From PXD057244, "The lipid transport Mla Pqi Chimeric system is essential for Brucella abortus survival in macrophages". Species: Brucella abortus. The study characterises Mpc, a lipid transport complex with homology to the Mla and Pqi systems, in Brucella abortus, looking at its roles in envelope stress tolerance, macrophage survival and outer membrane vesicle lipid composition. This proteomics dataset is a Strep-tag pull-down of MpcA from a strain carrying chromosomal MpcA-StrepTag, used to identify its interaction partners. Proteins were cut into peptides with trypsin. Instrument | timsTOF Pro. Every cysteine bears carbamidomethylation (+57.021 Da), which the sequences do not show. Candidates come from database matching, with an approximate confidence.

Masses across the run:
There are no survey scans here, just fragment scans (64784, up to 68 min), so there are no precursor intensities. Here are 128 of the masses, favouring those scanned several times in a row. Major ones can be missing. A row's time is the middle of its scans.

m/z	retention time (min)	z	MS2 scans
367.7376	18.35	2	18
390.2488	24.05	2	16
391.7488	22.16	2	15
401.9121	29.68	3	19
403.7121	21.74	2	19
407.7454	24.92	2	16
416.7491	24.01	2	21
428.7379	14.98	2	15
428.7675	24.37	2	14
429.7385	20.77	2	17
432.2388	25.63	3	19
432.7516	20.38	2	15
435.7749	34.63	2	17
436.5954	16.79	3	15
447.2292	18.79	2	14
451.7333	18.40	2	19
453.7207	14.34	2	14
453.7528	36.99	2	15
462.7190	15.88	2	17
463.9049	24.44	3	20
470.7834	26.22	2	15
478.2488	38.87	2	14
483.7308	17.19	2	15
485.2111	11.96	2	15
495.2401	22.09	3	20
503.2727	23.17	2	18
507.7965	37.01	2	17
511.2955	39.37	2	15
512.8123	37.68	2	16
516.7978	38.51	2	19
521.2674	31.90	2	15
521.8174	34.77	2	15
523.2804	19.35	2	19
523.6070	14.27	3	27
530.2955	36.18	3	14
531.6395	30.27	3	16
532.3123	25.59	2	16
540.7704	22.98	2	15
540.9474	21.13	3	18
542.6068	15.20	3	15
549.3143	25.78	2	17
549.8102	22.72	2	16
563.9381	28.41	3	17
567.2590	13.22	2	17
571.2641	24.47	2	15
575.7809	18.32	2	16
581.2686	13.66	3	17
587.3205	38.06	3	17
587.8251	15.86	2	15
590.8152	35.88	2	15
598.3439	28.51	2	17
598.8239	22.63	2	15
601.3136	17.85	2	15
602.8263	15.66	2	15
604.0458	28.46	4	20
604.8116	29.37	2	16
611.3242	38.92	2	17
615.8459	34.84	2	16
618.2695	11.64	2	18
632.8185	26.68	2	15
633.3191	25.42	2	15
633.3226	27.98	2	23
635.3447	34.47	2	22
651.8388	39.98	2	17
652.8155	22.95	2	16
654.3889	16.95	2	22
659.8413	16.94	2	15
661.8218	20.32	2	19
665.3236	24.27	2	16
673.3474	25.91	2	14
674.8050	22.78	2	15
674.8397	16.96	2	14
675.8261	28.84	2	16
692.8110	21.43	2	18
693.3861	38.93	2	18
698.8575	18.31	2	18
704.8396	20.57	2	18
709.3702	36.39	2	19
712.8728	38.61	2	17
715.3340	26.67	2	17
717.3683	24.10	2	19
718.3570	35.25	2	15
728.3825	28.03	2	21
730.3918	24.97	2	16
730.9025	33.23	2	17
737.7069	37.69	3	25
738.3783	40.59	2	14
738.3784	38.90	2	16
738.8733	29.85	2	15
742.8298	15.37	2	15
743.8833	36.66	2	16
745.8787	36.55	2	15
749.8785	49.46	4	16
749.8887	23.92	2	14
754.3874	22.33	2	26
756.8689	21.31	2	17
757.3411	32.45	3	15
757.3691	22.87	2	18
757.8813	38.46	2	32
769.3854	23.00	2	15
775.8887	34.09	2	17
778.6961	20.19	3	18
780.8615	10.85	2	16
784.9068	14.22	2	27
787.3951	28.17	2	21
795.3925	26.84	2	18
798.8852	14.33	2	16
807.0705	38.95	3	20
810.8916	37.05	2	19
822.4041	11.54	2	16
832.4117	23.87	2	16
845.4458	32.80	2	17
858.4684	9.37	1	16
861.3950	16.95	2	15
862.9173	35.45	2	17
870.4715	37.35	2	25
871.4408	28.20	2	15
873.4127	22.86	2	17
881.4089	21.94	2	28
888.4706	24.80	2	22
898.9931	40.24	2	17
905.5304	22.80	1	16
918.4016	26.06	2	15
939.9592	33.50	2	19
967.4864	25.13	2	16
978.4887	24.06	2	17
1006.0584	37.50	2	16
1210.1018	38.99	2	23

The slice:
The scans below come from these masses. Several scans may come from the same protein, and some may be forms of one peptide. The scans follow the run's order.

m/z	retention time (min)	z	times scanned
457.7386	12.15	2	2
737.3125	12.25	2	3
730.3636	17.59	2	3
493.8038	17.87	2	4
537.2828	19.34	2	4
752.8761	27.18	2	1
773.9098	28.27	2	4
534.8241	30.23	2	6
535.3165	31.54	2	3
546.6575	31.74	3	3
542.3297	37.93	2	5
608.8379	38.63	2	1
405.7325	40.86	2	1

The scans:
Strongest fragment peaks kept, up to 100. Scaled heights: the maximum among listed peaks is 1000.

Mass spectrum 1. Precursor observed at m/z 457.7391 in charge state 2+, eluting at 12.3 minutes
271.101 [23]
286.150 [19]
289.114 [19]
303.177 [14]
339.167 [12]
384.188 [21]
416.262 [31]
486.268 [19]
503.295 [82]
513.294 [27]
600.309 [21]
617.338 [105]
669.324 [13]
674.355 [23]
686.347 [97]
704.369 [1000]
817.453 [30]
Interpreted peaks: no ion series assigned
Candidate: ASGNAPELR (confidence 60%)
Protein: Hypothetical phosphoglucomutase (BruAb2_0833, Q577F8), if the peptide is right

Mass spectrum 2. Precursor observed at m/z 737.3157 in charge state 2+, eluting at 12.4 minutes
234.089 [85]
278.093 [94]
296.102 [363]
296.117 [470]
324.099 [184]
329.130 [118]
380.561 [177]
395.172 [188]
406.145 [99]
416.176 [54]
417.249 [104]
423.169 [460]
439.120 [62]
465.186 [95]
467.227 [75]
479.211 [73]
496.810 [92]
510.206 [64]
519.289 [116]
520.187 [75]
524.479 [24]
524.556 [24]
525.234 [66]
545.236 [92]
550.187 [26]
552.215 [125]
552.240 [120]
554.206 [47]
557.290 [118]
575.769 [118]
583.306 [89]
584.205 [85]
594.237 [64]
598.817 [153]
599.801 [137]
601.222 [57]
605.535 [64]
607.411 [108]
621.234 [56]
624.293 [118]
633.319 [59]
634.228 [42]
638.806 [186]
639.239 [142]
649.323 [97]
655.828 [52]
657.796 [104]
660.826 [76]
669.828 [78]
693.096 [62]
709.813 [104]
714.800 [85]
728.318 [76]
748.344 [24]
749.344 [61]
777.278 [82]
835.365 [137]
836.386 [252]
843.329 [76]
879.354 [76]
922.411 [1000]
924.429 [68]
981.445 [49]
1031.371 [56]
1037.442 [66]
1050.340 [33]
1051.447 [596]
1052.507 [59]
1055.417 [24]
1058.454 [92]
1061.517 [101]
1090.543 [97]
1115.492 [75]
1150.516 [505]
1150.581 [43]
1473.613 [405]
Interpreted peaks:
417.249 → y4
633.319 → y6 +DT
748.344 → y7 +D
835.365 → y8 +S
922.411 → y9 +S
1051.447 → y10 +E
1150.516 → y11 +V
575.769 → y11^2+
324.099 → b2 +CY
423.169 → b3 +V
552.215 → b4 +E
639.239 → b5 +S
621.234 → b5-H2O
296.102 → a2
395.172 → a3
728.318 → precursor-H2O^2+
1473.613 → precursor
416.176 → internal DTQA
479.211 → internal YVES
Candidate: CYVESSDDTQAAK (confidence 99%)
Protein: Hypothetical phosphoglucomutase (BruAb2_0833, Q577F8)

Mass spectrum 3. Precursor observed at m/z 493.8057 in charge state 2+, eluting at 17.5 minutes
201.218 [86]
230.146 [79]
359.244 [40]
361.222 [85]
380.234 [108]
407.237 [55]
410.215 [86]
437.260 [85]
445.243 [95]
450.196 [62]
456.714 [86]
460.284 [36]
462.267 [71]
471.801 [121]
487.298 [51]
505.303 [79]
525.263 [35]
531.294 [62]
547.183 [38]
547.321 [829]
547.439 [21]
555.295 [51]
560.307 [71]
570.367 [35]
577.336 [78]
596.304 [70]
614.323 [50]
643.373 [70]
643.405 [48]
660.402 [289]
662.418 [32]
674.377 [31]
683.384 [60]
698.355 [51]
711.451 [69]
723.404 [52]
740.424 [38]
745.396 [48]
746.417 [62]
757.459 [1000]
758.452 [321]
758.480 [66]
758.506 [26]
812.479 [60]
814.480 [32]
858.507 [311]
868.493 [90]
Interpreted peaks:
359.244 → y3 +IAR
460.284 → y4 +T
547.321 → y5 +S
660.402 → y6 +L
757.459 → y7 +P
858.507 → y8 +T
230.146 → b2 +KT
812.479 → b8
643.373 → y6-NH3
740.424 → y7-NH3
Candidate: KTPLSTIAR (confidence 99%)
Protein: Hypothetical phosphoglucomutase (BruAb2_0833, Q577F8)

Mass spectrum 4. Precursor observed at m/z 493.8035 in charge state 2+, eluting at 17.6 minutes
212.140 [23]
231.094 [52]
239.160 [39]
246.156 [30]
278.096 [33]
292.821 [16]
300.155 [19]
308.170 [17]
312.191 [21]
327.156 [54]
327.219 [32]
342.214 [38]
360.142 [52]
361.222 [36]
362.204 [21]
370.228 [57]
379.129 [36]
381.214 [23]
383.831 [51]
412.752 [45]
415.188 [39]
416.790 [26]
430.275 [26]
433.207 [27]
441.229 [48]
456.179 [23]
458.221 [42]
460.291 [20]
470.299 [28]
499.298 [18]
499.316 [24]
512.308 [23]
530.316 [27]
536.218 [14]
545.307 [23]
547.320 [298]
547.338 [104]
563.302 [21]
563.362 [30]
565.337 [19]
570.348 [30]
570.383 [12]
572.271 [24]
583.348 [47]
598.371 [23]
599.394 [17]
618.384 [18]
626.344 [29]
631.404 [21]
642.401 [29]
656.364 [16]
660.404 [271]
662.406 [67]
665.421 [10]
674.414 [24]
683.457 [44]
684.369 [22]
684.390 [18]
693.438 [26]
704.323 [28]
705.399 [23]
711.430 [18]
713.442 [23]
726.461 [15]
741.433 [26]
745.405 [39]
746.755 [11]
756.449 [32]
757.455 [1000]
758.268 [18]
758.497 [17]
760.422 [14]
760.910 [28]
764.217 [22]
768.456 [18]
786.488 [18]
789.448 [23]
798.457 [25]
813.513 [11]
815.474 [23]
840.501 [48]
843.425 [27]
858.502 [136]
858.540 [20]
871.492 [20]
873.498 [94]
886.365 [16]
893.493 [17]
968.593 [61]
The same precursor as scan 3 and at about the same time. Recurring here: scan 3's y4, y5, y6, y7 and y8.
Interpreted peaks:
246.156 → y2 +AR
460.291 → y4 +TI
547.320 → y5 +S
660.404 → y6 +L
757.455 → y7 +P
858.502 → y8 +T
342.214 → y3-NH3
370.228 → y7-H2O^2+
840.501 → y8-H2O
212.140 → b2-H2O
312.191 → internal TPL
512.308 → internal PLSTI
583.348 → internal PLSTIA
Candidate: KTPLSTIAR (confidence 99%)
Protein: Hypothetical phosphoglucomutase (BruAb2_0833, Q577F8)

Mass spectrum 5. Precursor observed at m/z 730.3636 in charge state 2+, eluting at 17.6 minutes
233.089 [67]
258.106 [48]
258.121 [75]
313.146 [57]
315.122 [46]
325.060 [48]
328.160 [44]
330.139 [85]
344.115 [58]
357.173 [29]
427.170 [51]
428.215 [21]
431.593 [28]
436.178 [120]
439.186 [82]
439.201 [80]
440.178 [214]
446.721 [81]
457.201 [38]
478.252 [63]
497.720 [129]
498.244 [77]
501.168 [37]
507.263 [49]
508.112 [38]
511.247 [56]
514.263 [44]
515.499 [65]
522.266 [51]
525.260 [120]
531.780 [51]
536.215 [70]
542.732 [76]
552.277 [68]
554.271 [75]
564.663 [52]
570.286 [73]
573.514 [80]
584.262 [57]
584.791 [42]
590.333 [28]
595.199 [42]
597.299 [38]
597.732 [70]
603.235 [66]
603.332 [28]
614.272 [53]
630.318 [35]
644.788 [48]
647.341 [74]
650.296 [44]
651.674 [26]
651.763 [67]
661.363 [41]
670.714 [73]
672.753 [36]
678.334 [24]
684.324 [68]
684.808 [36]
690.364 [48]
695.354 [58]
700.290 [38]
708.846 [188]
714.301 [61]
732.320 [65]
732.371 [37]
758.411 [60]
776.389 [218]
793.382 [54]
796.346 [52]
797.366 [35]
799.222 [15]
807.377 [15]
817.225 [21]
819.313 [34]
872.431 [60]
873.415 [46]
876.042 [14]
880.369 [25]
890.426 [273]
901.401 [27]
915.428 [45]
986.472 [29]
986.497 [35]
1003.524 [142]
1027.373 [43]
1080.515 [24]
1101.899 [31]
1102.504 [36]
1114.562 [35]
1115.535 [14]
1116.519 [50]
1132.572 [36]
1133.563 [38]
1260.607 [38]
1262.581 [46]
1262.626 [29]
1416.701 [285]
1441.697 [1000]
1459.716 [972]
Interpreted peaks:
647.341 → y6
776.389 → y7 +E
890.426 → y8 +N
1003.524 → y9 +I
1132.572 → y10 +E
1260.607 → y12 +GA
328.160 → b4
457.201 → b5 +E
570.286 → b6 +I
684.324 → b7 +N
630.318 → y6-NH3
872.431 → y8-H2O
873.415 → y8-NH3
986.497 → y9-NH3
1114.562 → y10-H2O
1115.535 → y10-NH3
439.201 → b5-H2O
440.178 → b5-NH3
552.277 → b6-H2O
796.346 → b8-NH3
258.106 → internal GAE
357.173 → internal EIN
428.215 → internal AEIN
Candidate: QAGAEINETNSGLR (confidence 90%)
Protein: UDP-N-acetylglucosamine 1-carboxyvinyltransferase (murA, Q57F97)

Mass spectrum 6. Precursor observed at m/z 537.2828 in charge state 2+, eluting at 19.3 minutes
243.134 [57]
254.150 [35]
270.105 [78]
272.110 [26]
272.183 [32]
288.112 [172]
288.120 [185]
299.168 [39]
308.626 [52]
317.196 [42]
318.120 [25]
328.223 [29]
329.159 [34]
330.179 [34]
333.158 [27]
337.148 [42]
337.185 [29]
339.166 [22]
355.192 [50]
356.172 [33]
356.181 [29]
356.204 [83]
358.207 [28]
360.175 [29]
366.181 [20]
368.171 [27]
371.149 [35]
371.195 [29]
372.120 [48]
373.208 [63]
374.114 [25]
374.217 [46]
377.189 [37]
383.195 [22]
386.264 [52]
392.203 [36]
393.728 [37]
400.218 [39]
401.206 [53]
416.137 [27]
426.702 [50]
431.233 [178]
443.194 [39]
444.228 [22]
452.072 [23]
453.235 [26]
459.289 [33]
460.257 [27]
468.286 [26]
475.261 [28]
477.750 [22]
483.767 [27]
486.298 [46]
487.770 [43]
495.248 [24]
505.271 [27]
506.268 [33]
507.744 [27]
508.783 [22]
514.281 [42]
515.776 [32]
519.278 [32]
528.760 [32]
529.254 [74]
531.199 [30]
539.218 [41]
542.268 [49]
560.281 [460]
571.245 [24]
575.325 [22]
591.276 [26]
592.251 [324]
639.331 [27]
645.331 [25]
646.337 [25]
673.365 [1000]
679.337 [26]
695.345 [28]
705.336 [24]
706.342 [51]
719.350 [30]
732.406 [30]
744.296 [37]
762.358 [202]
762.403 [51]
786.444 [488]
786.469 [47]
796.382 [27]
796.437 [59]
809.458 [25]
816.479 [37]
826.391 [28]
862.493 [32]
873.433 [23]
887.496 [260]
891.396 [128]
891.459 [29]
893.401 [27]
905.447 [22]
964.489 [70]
Interpreted peaks:
317.196 → y3 +AAR
431.233 → y4 +N
560.281 → y5 +E
673.365 → y6 +I
337.185 → y6^2+
786.444 → y7 +I
393.728 → y7^2+
887.496 → y8 +T
288.120 → b3 +GET
401.206 → b4 +I
542.268 → y5-H2O
270.105 → b3-H2O
383.195 → b4-H2O
373.208 → a4
243.134 → internal IE
328.223 → internal TII
Candidate: GETIIENAAR (confidence 99%)
Protein: UDP-N-acetylglucosamine 1-carboxyvinyltransferase (murA, Q57F97)
Looks chimeric with: AIEGIGEACR [z=2] - b4 371.195, y5 592.251, y6 705.336, y7 762.358, y8 891.396

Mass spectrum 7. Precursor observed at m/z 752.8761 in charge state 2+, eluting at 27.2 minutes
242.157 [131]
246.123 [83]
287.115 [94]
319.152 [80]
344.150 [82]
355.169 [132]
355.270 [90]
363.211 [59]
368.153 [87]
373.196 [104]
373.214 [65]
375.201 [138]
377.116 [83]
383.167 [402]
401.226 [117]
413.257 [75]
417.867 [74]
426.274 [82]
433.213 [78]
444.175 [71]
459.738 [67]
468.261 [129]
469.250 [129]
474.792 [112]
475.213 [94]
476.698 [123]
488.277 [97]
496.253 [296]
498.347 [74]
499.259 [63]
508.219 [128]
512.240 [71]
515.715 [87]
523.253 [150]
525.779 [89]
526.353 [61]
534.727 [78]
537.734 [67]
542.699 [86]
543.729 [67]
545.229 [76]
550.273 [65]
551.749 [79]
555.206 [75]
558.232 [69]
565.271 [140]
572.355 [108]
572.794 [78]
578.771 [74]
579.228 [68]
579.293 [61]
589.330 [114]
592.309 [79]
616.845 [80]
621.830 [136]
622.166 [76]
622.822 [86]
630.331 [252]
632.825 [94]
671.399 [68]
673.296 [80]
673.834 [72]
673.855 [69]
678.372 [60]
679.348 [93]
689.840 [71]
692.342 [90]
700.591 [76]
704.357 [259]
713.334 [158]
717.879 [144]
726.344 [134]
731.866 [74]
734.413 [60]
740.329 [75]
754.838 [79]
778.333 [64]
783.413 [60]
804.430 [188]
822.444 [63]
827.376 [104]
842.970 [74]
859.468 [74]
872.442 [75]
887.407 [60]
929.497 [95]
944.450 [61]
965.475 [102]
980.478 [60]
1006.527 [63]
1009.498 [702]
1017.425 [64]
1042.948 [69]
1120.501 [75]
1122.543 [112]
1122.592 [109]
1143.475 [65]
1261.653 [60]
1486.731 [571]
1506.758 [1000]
Interpreted peaks:
565.271 → y4
1009.498 → y8
1122.592 → y9 +I
630.331 → y10^2+ +H
673.834 → y11^2+ +S
383.167 → b4
496.253 → b5 +I
726.344 → b7 +TE
827.376 → b8 +T
579.293 → b6-H2O
468.261 → a5
Candidate: GTSHITETIFENR (confidence 99%)
Protein: UDP-N-acetylglucosamine 1-carboxyvinyltransferase (murA, Q57F97)

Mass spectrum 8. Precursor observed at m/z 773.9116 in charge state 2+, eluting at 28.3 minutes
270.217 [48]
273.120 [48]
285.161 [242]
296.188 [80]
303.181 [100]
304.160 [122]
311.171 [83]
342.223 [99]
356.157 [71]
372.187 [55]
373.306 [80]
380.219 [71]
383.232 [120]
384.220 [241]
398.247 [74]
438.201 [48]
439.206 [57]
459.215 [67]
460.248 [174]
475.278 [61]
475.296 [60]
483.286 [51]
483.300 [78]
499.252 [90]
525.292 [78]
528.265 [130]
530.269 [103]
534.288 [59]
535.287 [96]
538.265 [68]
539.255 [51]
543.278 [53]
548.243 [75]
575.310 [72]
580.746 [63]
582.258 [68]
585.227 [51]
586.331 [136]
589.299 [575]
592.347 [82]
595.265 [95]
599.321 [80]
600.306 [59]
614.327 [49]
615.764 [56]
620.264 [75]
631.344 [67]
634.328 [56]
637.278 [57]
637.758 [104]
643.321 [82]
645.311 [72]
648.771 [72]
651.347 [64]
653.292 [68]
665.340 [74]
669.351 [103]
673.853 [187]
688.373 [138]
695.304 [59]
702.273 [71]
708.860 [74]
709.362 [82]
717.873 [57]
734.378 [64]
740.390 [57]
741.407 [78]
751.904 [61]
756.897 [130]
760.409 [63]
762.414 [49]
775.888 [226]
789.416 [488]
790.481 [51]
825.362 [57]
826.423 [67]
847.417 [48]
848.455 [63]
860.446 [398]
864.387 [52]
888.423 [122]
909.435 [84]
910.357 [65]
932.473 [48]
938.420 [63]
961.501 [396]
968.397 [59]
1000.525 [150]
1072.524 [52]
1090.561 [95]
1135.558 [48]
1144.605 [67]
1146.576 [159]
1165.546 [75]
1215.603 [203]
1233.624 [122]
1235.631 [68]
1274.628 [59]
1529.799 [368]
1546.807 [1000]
Interpreted peaks:
304.160 → y2 +ER
460.248 → y4 +GV
589.299 → y5 +E
688.373 → y6 +V
789.416 → y7 +T
860.446 → y8 +A
961.501 → y9 +T
1146.576 → y11 +GQ
1233.624 → y12 +S
673.853 → y13^2+ +L
586.331 → b6
1144.605 → b12
1072.524 → y10-NH3
1215.603 → y12-H2O
665.340 → y13-NH3^2+
708.860 → y14-NH3^2+
383.232 → b4-H2O
669.351 → b7-H2O
740.390 → b8-H2O
273.120 → internal SGQ
709.362 → y14-NH3^2+ isotope
Candidate: ISLSGQTATVEGVER (confidence 99%)
Protein: UDP-N-acetylglucosamine 1-carboxyvinyltransferase (murA, Q57F97)

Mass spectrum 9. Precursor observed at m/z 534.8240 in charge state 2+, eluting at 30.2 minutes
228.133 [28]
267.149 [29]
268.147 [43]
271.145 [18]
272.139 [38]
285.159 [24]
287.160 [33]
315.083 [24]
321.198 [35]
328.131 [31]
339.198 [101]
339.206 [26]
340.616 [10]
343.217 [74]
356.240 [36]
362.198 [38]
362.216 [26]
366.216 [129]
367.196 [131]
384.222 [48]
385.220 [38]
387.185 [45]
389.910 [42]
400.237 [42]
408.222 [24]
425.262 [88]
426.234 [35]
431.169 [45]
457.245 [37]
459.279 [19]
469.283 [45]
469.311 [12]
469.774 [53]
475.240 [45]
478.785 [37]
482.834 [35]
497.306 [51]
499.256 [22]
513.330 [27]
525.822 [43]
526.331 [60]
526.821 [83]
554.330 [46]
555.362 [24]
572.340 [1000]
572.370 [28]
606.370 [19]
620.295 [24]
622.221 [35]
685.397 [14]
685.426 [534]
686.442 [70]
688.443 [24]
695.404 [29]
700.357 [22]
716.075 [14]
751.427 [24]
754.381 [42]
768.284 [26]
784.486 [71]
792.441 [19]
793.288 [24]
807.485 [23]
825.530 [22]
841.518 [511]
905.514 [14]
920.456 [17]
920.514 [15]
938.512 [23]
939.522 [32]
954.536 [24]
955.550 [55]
Interpreted peaks:
362.198 → y4
572.340 → y6 +PI
685.426 → y7 +I
343.217 → y7^2+
784.486 → y8 +V
841.518 → y9 +G
955.550 → y10 +N
228.133 → b2 +LN
285.159 → b3 +G
384.222 → b4 +V
497.306 → b5 +I
554.330 → y6-H2O
938.512 → y10-NH3
469.283 → y10-H2O^2+
469.774 → y10-NH3^2+
267.149 → b3-H2O
366.216 → b4-H2O
367.196 → b4-NH3
905.514 → b10-NH3
469.311 → a5
525.822 → precursor-H2O^2+
426.234 → internal PISGA
Candidate: LNGVIPISGAK (confidence 99%)
Protein: UDP-N-acetylglucosamine 1-carboxyvinyltransferase (murA, Q57F97)

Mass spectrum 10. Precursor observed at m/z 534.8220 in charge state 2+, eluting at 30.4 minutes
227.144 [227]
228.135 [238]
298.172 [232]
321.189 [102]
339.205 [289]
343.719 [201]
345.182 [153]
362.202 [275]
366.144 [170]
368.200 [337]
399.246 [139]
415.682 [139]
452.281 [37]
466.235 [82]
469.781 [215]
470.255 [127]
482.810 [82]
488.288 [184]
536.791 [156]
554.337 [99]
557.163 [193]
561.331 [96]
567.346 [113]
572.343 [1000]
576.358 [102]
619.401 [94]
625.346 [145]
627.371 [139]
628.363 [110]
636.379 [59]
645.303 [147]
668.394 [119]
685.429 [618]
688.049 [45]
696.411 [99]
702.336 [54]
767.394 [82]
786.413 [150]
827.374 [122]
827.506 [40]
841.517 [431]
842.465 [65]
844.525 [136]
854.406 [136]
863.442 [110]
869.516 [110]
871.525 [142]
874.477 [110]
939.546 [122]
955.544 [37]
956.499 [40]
The same precursor as scan 9 and at about the same time. Shared peaks include that scan's b2, y4, y6, y7 and y9.
Interpreted peaks:
362.202 → y4
572.343 → y6 +PI
685.429 → y7 +I
841.517 → y9 +GV
228.135 → b2 +LN
345.182 → y4-NH3
554.337 → y6-H2O
668.394 → y7-NH3
576.358 → b6-H2O
Candidate: LNGVIPISGAK (confidence 99%)
Protein: UDP-N-acetylglucosamine 1-carboxyvinyltransferase (murA, Q57F97)

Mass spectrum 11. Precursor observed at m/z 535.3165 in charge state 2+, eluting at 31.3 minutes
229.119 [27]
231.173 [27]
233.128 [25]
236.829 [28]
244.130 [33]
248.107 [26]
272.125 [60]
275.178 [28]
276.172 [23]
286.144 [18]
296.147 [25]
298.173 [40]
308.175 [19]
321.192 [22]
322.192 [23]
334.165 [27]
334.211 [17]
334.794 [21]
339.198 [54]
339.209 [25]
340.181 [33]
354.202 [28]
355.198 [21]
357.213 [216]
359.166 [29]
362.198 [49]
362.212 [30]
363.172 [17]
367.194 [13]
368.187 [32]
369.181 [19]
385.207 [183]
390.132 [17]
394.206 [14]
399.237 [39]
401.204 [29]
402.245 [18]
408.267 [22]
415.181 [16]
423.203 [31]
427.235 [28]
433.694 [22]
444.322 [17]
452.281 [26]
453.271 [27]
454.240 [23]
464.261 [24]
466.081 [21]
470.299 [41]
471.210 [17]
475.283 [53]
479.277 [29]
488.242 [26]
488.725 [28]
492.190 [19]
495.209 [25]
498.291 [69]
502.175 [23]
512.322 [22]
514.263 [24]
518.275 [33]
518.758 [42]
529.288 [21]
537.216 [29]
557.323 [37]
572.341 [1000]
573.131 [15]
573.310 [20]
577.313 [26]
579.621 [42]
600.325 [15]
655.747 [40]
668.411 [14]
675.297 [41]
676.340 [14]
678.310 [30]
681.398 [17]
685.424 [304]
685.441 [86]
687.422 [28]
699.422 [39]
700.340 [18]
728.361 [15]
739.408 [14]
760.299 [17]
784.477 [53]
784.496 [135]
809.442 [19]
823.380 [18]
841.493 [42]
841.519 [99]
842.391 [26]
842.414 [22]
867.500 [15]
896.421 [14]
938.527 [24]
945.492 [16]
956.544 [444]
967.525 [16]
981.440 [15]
Against scan 9, this peptide measures about 0.99 Da heavier. Recurring here: that scan's y4, y6, y7, y8 and y9. Shifted by that mass: that scan's b2 to 229.119, b3 to 286.144, b4 to 385.207, b5 to 498.291, y10 to 956.544.
Interpreted peaks:
362.198 → y4
475.283 → y5 +I
572.341 → y6 +P
685.424 → y7 +I
784.496 → y8 +V
841.519 → y9 +G
956.544 → y10 +N[Deamidated]
229.119 → b2 +LN[Deamidated]
286.144 → b3 +G
385.207 → b4 +V
498.291 → b5 +I
668.411 → y7-NH3
334.211 → y7-H2O^2+
938.527 → y10-H2O
367.194 → b4-H2O
368.187 → b4-NH3
357.213 → a4
470.299 → a5
272.125 → internal N[Deamidated]GV
355.198 → internal PISG
Candidate: LN[Deamidated]GVIPISGAK (confidence 99%)
Protein: UDP-N-acetylglucosamine 1-carboxyvinyltransferase (murA, Q57F97)

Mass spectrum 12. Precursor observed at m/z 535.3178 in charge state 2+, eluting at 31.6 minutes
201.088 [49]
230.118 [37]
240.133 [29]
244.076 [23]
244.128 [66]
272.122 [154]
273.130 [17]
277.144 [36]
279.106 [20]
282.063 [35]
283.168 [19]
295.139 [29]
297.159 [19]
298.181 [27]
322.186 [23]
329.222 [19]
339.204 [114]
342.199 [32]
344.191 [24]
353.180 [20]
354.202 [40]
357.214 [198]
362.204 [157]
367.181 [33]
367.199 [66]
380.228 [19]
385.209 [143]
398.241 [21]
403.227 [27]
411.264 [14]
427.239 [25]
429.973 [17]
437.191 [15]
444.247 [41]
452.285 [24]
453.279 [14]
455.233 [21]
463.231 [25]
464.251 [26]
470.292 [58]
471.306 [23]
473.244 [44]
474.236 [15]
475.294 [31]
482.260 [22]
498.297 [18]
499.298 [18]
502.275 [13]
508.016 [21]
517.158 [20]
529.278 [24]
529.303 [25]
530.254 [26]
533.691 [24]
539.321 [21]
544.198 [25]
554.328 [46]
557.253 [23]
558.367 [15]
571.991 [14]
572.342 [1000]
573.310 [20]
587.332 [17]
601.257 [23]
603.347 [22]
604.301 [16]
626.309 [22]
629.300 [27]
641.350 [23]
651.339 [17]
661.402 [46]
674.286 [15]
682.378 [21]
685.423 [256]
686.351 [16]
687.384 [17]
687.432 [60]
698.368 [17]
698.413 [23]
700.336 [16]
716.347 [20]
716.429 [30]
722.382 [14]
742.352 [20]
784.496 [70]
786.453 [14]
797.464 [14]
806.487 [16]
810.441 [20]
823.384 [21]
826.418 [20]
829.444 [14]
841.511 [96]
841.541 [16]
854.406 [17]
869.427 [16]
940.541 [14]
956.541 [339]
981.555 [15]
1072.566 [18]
The same precursor as scan 11 and at about the same time. Recurring here: that scan's b5, y4, y5, y6, y7, y8, y9 and y10.
Interpreted peaks:
362.204 → y4
475.294 → y5 +I
572.342 → y6 +P
685.423 → y7 +I
784.496 → y8 +V
841.511 → y9 +G
956.541 → y10 +N[Deamidated]
385.209 → b4
498.297 → b5 +I
344.191 → y4-H2O
554.328 → y6-H2O
367.199 → b4-H2O
357.214 → a4
272.122 → internal N[Deamidated]GV
411.264 → internal IPIS
Candidate: LN[Deamidated]GVIPISGAK (confidence 99%)
Protein: UDP-N-acetylglucosamine 1-carboxyvinyltransferase (murA, Q57F97)

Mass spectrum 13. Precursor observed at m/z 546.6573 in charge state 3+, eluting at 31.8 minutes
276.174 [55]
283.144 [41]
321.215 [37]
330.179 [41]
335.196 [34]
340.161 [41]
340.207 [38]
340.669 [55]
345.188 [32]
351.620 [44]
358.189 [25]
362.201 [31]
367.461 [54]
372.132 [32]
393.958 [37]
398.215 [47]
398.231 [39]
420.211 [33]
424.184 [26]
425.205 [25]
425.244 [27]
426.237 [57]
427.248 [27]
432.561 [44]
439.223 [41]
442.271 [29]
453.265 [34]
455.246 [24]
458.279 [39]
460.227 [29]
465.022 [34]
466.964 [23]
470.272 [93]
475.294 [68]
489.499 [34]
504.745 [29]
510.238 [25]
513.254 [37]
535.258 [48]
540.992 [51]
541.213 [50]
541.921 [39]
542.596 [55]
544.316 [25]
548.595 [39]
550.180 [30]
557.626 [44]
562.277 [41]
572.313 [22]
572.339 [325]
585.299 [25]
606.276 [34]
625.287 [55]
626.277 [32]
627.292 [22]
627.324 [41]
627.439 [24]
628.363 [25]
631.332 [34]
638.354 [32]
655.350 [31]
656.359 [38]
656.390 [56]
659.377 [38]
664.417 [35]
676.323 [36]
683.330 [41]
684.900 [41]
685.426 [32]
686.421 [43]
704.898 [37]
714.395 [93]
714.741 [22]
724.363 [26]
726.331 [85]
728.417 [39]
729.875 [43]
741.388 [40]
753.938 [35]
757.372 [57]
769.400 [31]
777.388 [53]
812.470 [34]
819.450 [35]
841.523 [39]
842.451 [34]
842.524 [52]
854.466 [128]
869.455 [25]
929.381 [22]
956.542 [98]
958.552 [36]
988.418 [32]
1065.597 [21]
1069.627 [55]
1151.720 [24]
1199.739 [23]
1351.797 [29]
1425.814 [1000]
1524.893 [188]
Against scan 12, the neutral mass is about 568.33 Da heavier. The peaks in common include that scan's y4, y5, y6, y7, y9 and y10.
Interpreted peaks:
362.201 → y4
475.294 → y5 +I
572.339 → y6 +P
685.426 → y7 +I
841.523 → y9 +GV
956.542 → y10 +N[Deamidated]
1069.627 → y11 +L
656.390 → y13^2+ +NK
684.900 → y14^2+ +G
1425.814 → y15 +G
1524.893 → y16 +V
854.466 → b9
704.898 → y15-NH3^2+
753.938 → y16-H2O^2+
664.417 → b7-H2O
540.992 → precursor-NH3^3+
426.237 → internal PISGA
Candidate: IVGGNKLN[Deamidated]GVIPISGAK (confidence 99%)
Protein: UDP-N-acetylglucosamine 1-carboxyvinyltransferase (murA, Q57F97)

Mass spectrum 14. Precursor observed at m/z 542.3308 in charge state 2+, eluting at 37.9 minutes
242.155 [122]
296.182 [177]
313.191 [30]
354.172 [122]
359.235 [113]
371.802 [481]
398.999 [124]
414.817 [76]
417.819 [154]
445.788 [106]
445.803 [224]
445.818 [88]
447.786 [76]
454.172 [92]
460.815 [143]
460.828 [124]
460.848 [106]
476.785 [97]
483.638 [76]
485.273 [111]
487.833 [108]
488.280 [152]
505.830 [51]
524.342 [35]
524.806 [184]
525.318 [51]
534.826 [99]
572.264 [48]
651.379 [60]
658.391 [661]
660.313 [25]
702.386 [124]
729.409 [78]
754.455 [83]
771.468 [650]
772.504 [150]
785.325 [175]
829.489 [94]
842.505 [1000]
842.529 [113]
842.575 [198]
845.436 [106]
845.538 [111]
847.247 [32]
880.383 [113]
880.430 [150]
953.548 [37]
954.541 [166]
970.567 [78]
Interpreted peaks:
359.235 → y3 +IAR
488.280 → y4 +E
658.391 → y6 +GL
771.468 → y7 +L
842.505 → y8 +A
970.567 → y9 +Q
242.155 → b2 +LQ
313.191 → b3 +A
754.455 → y7-NH3
953.548 → y9-NH3
476.785 → y9-H2O^2+
Candidate: LQALGLEIAR (confidence 99%)
Protein: Hypothetical phosphoglucomutase (BruAb2_0833, Q577F8)

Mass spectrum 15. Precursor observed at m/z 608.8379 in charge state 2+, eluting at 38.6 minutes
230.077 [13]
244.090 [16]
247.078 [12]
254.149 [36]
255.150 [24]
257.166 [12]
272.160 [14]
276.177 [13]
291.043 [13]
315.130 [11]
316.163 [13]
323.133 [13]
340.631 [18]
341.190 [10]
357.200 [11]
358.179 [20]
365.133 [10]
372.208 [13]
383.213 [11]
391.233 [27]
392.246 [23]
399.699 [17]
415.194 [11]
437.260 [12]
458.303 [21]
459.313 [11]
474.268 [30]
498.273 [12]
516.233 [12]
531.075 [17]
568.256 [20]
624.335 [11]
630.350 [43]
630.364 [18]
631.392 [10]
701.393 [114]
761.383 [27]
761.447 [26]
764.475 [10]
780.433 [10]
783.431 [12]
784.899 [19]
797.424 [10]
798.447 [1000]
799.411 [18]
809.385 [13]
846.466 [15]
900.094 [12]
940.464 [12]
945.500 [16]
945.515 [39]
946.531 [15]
Interpreted peaks:
458.303 → y4
630.350 → y6 +GD
701.393 → y7 +A
798.447 → y8 +P
945.515 → y9 +F
272.160 → b3 +ASL
780.433 → y8-H2O
254.149 → b3-H2O
498.273 → b5-H2O
244.090 → internal AGD
315.130 → internal AGDA
316.163 → internal FPA
Candidate: ASLFPAGDAIVR (confidence 90%)
Protein: Hypothetical phosphoglucomutase (BruAb2_0833, Q577F8)

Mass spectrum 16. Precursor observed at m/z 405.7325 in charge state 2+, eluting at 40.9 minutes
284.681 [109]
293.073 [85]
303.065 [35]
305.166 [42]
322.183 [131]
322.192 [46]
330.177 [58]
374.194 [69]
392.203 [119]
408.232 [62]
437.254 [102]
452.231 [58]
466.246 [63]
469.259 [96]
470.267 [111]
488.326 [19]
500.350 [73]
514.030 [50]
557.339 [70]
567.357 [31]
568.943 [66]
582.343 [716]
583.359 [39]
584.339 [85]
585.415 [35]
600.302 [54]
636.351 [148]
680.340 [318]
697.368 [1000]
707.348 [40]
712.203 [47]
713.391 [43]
Interpreted peaks:
697.368 → y6
322.183 → b3 +LAH
636.351 → b6 +EKG
680.340 → y6-NH3
Candidate: LAHEKGR (confidence 70%)
Protein: Uncharacterized protein (BruAb1_1113, Q57D30), if the peptide is right

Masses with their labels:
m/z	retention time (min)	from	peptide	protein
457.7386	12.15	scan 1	ASGNAPELR (uncertain)	Hypothetical phosphoglucomutase (Q577F8), if the peptide is right
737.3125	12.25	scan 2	CYVESSDDTQAAK	Hypothetical phosphoglucomutase (Q577F8)
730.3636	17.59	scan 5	QAGAEINETNSGLR	murA
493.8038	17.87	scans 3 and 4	KTPLSTIAR	Hypothetical phosphoglucomutase (Q577F8)
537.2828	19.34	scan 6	GETIIENAAR	murA
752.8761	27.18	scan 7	GTSHITETIFENR	murA
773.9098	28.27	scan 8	ISLSGQTATVEGVER	murA
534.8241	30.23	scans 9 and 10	LNGVIPISGAK	murA
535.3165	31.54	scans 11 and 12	LN[Deamidated]GVIPISGAK	murA
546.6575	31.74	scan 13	IVGGNKLN[Deamidated]GVIPISGAK	murA
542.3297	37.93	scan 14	LQALGLEIAR	Hypothetical phosphoglucomutase (Q577F8)
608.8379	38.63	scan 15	ASLFPAGDAIVR	Hypothetical phosphoglucomutase (Q577F8)
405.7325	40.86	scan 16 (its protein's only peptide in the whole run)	LAHEKGR (uncertain)	Uncharacterized protein (Q57D30), if the peptide is right (rests on one peptide)

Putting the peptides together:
- Scans 2, 3, 4, 14 and 15: 4 peptides of Hypothetical phosphoglucomutase (BruAb2_0833, Q577F8). These scans cover residues 363-371, 405-416 and 446-468 of its 477 residues. Scan 1 may belong here too.
- Scans 5, 6, 7, 8, 9, 10, 11, 12 and 13: 6 peptides of UDP-N-acetylglucosamine 1-carboxyvinyltransferase (murA, Q57F97). These scans cover residues 6-22, 189-198, 279-292, 330-342 and 356-370 of its 429 residues.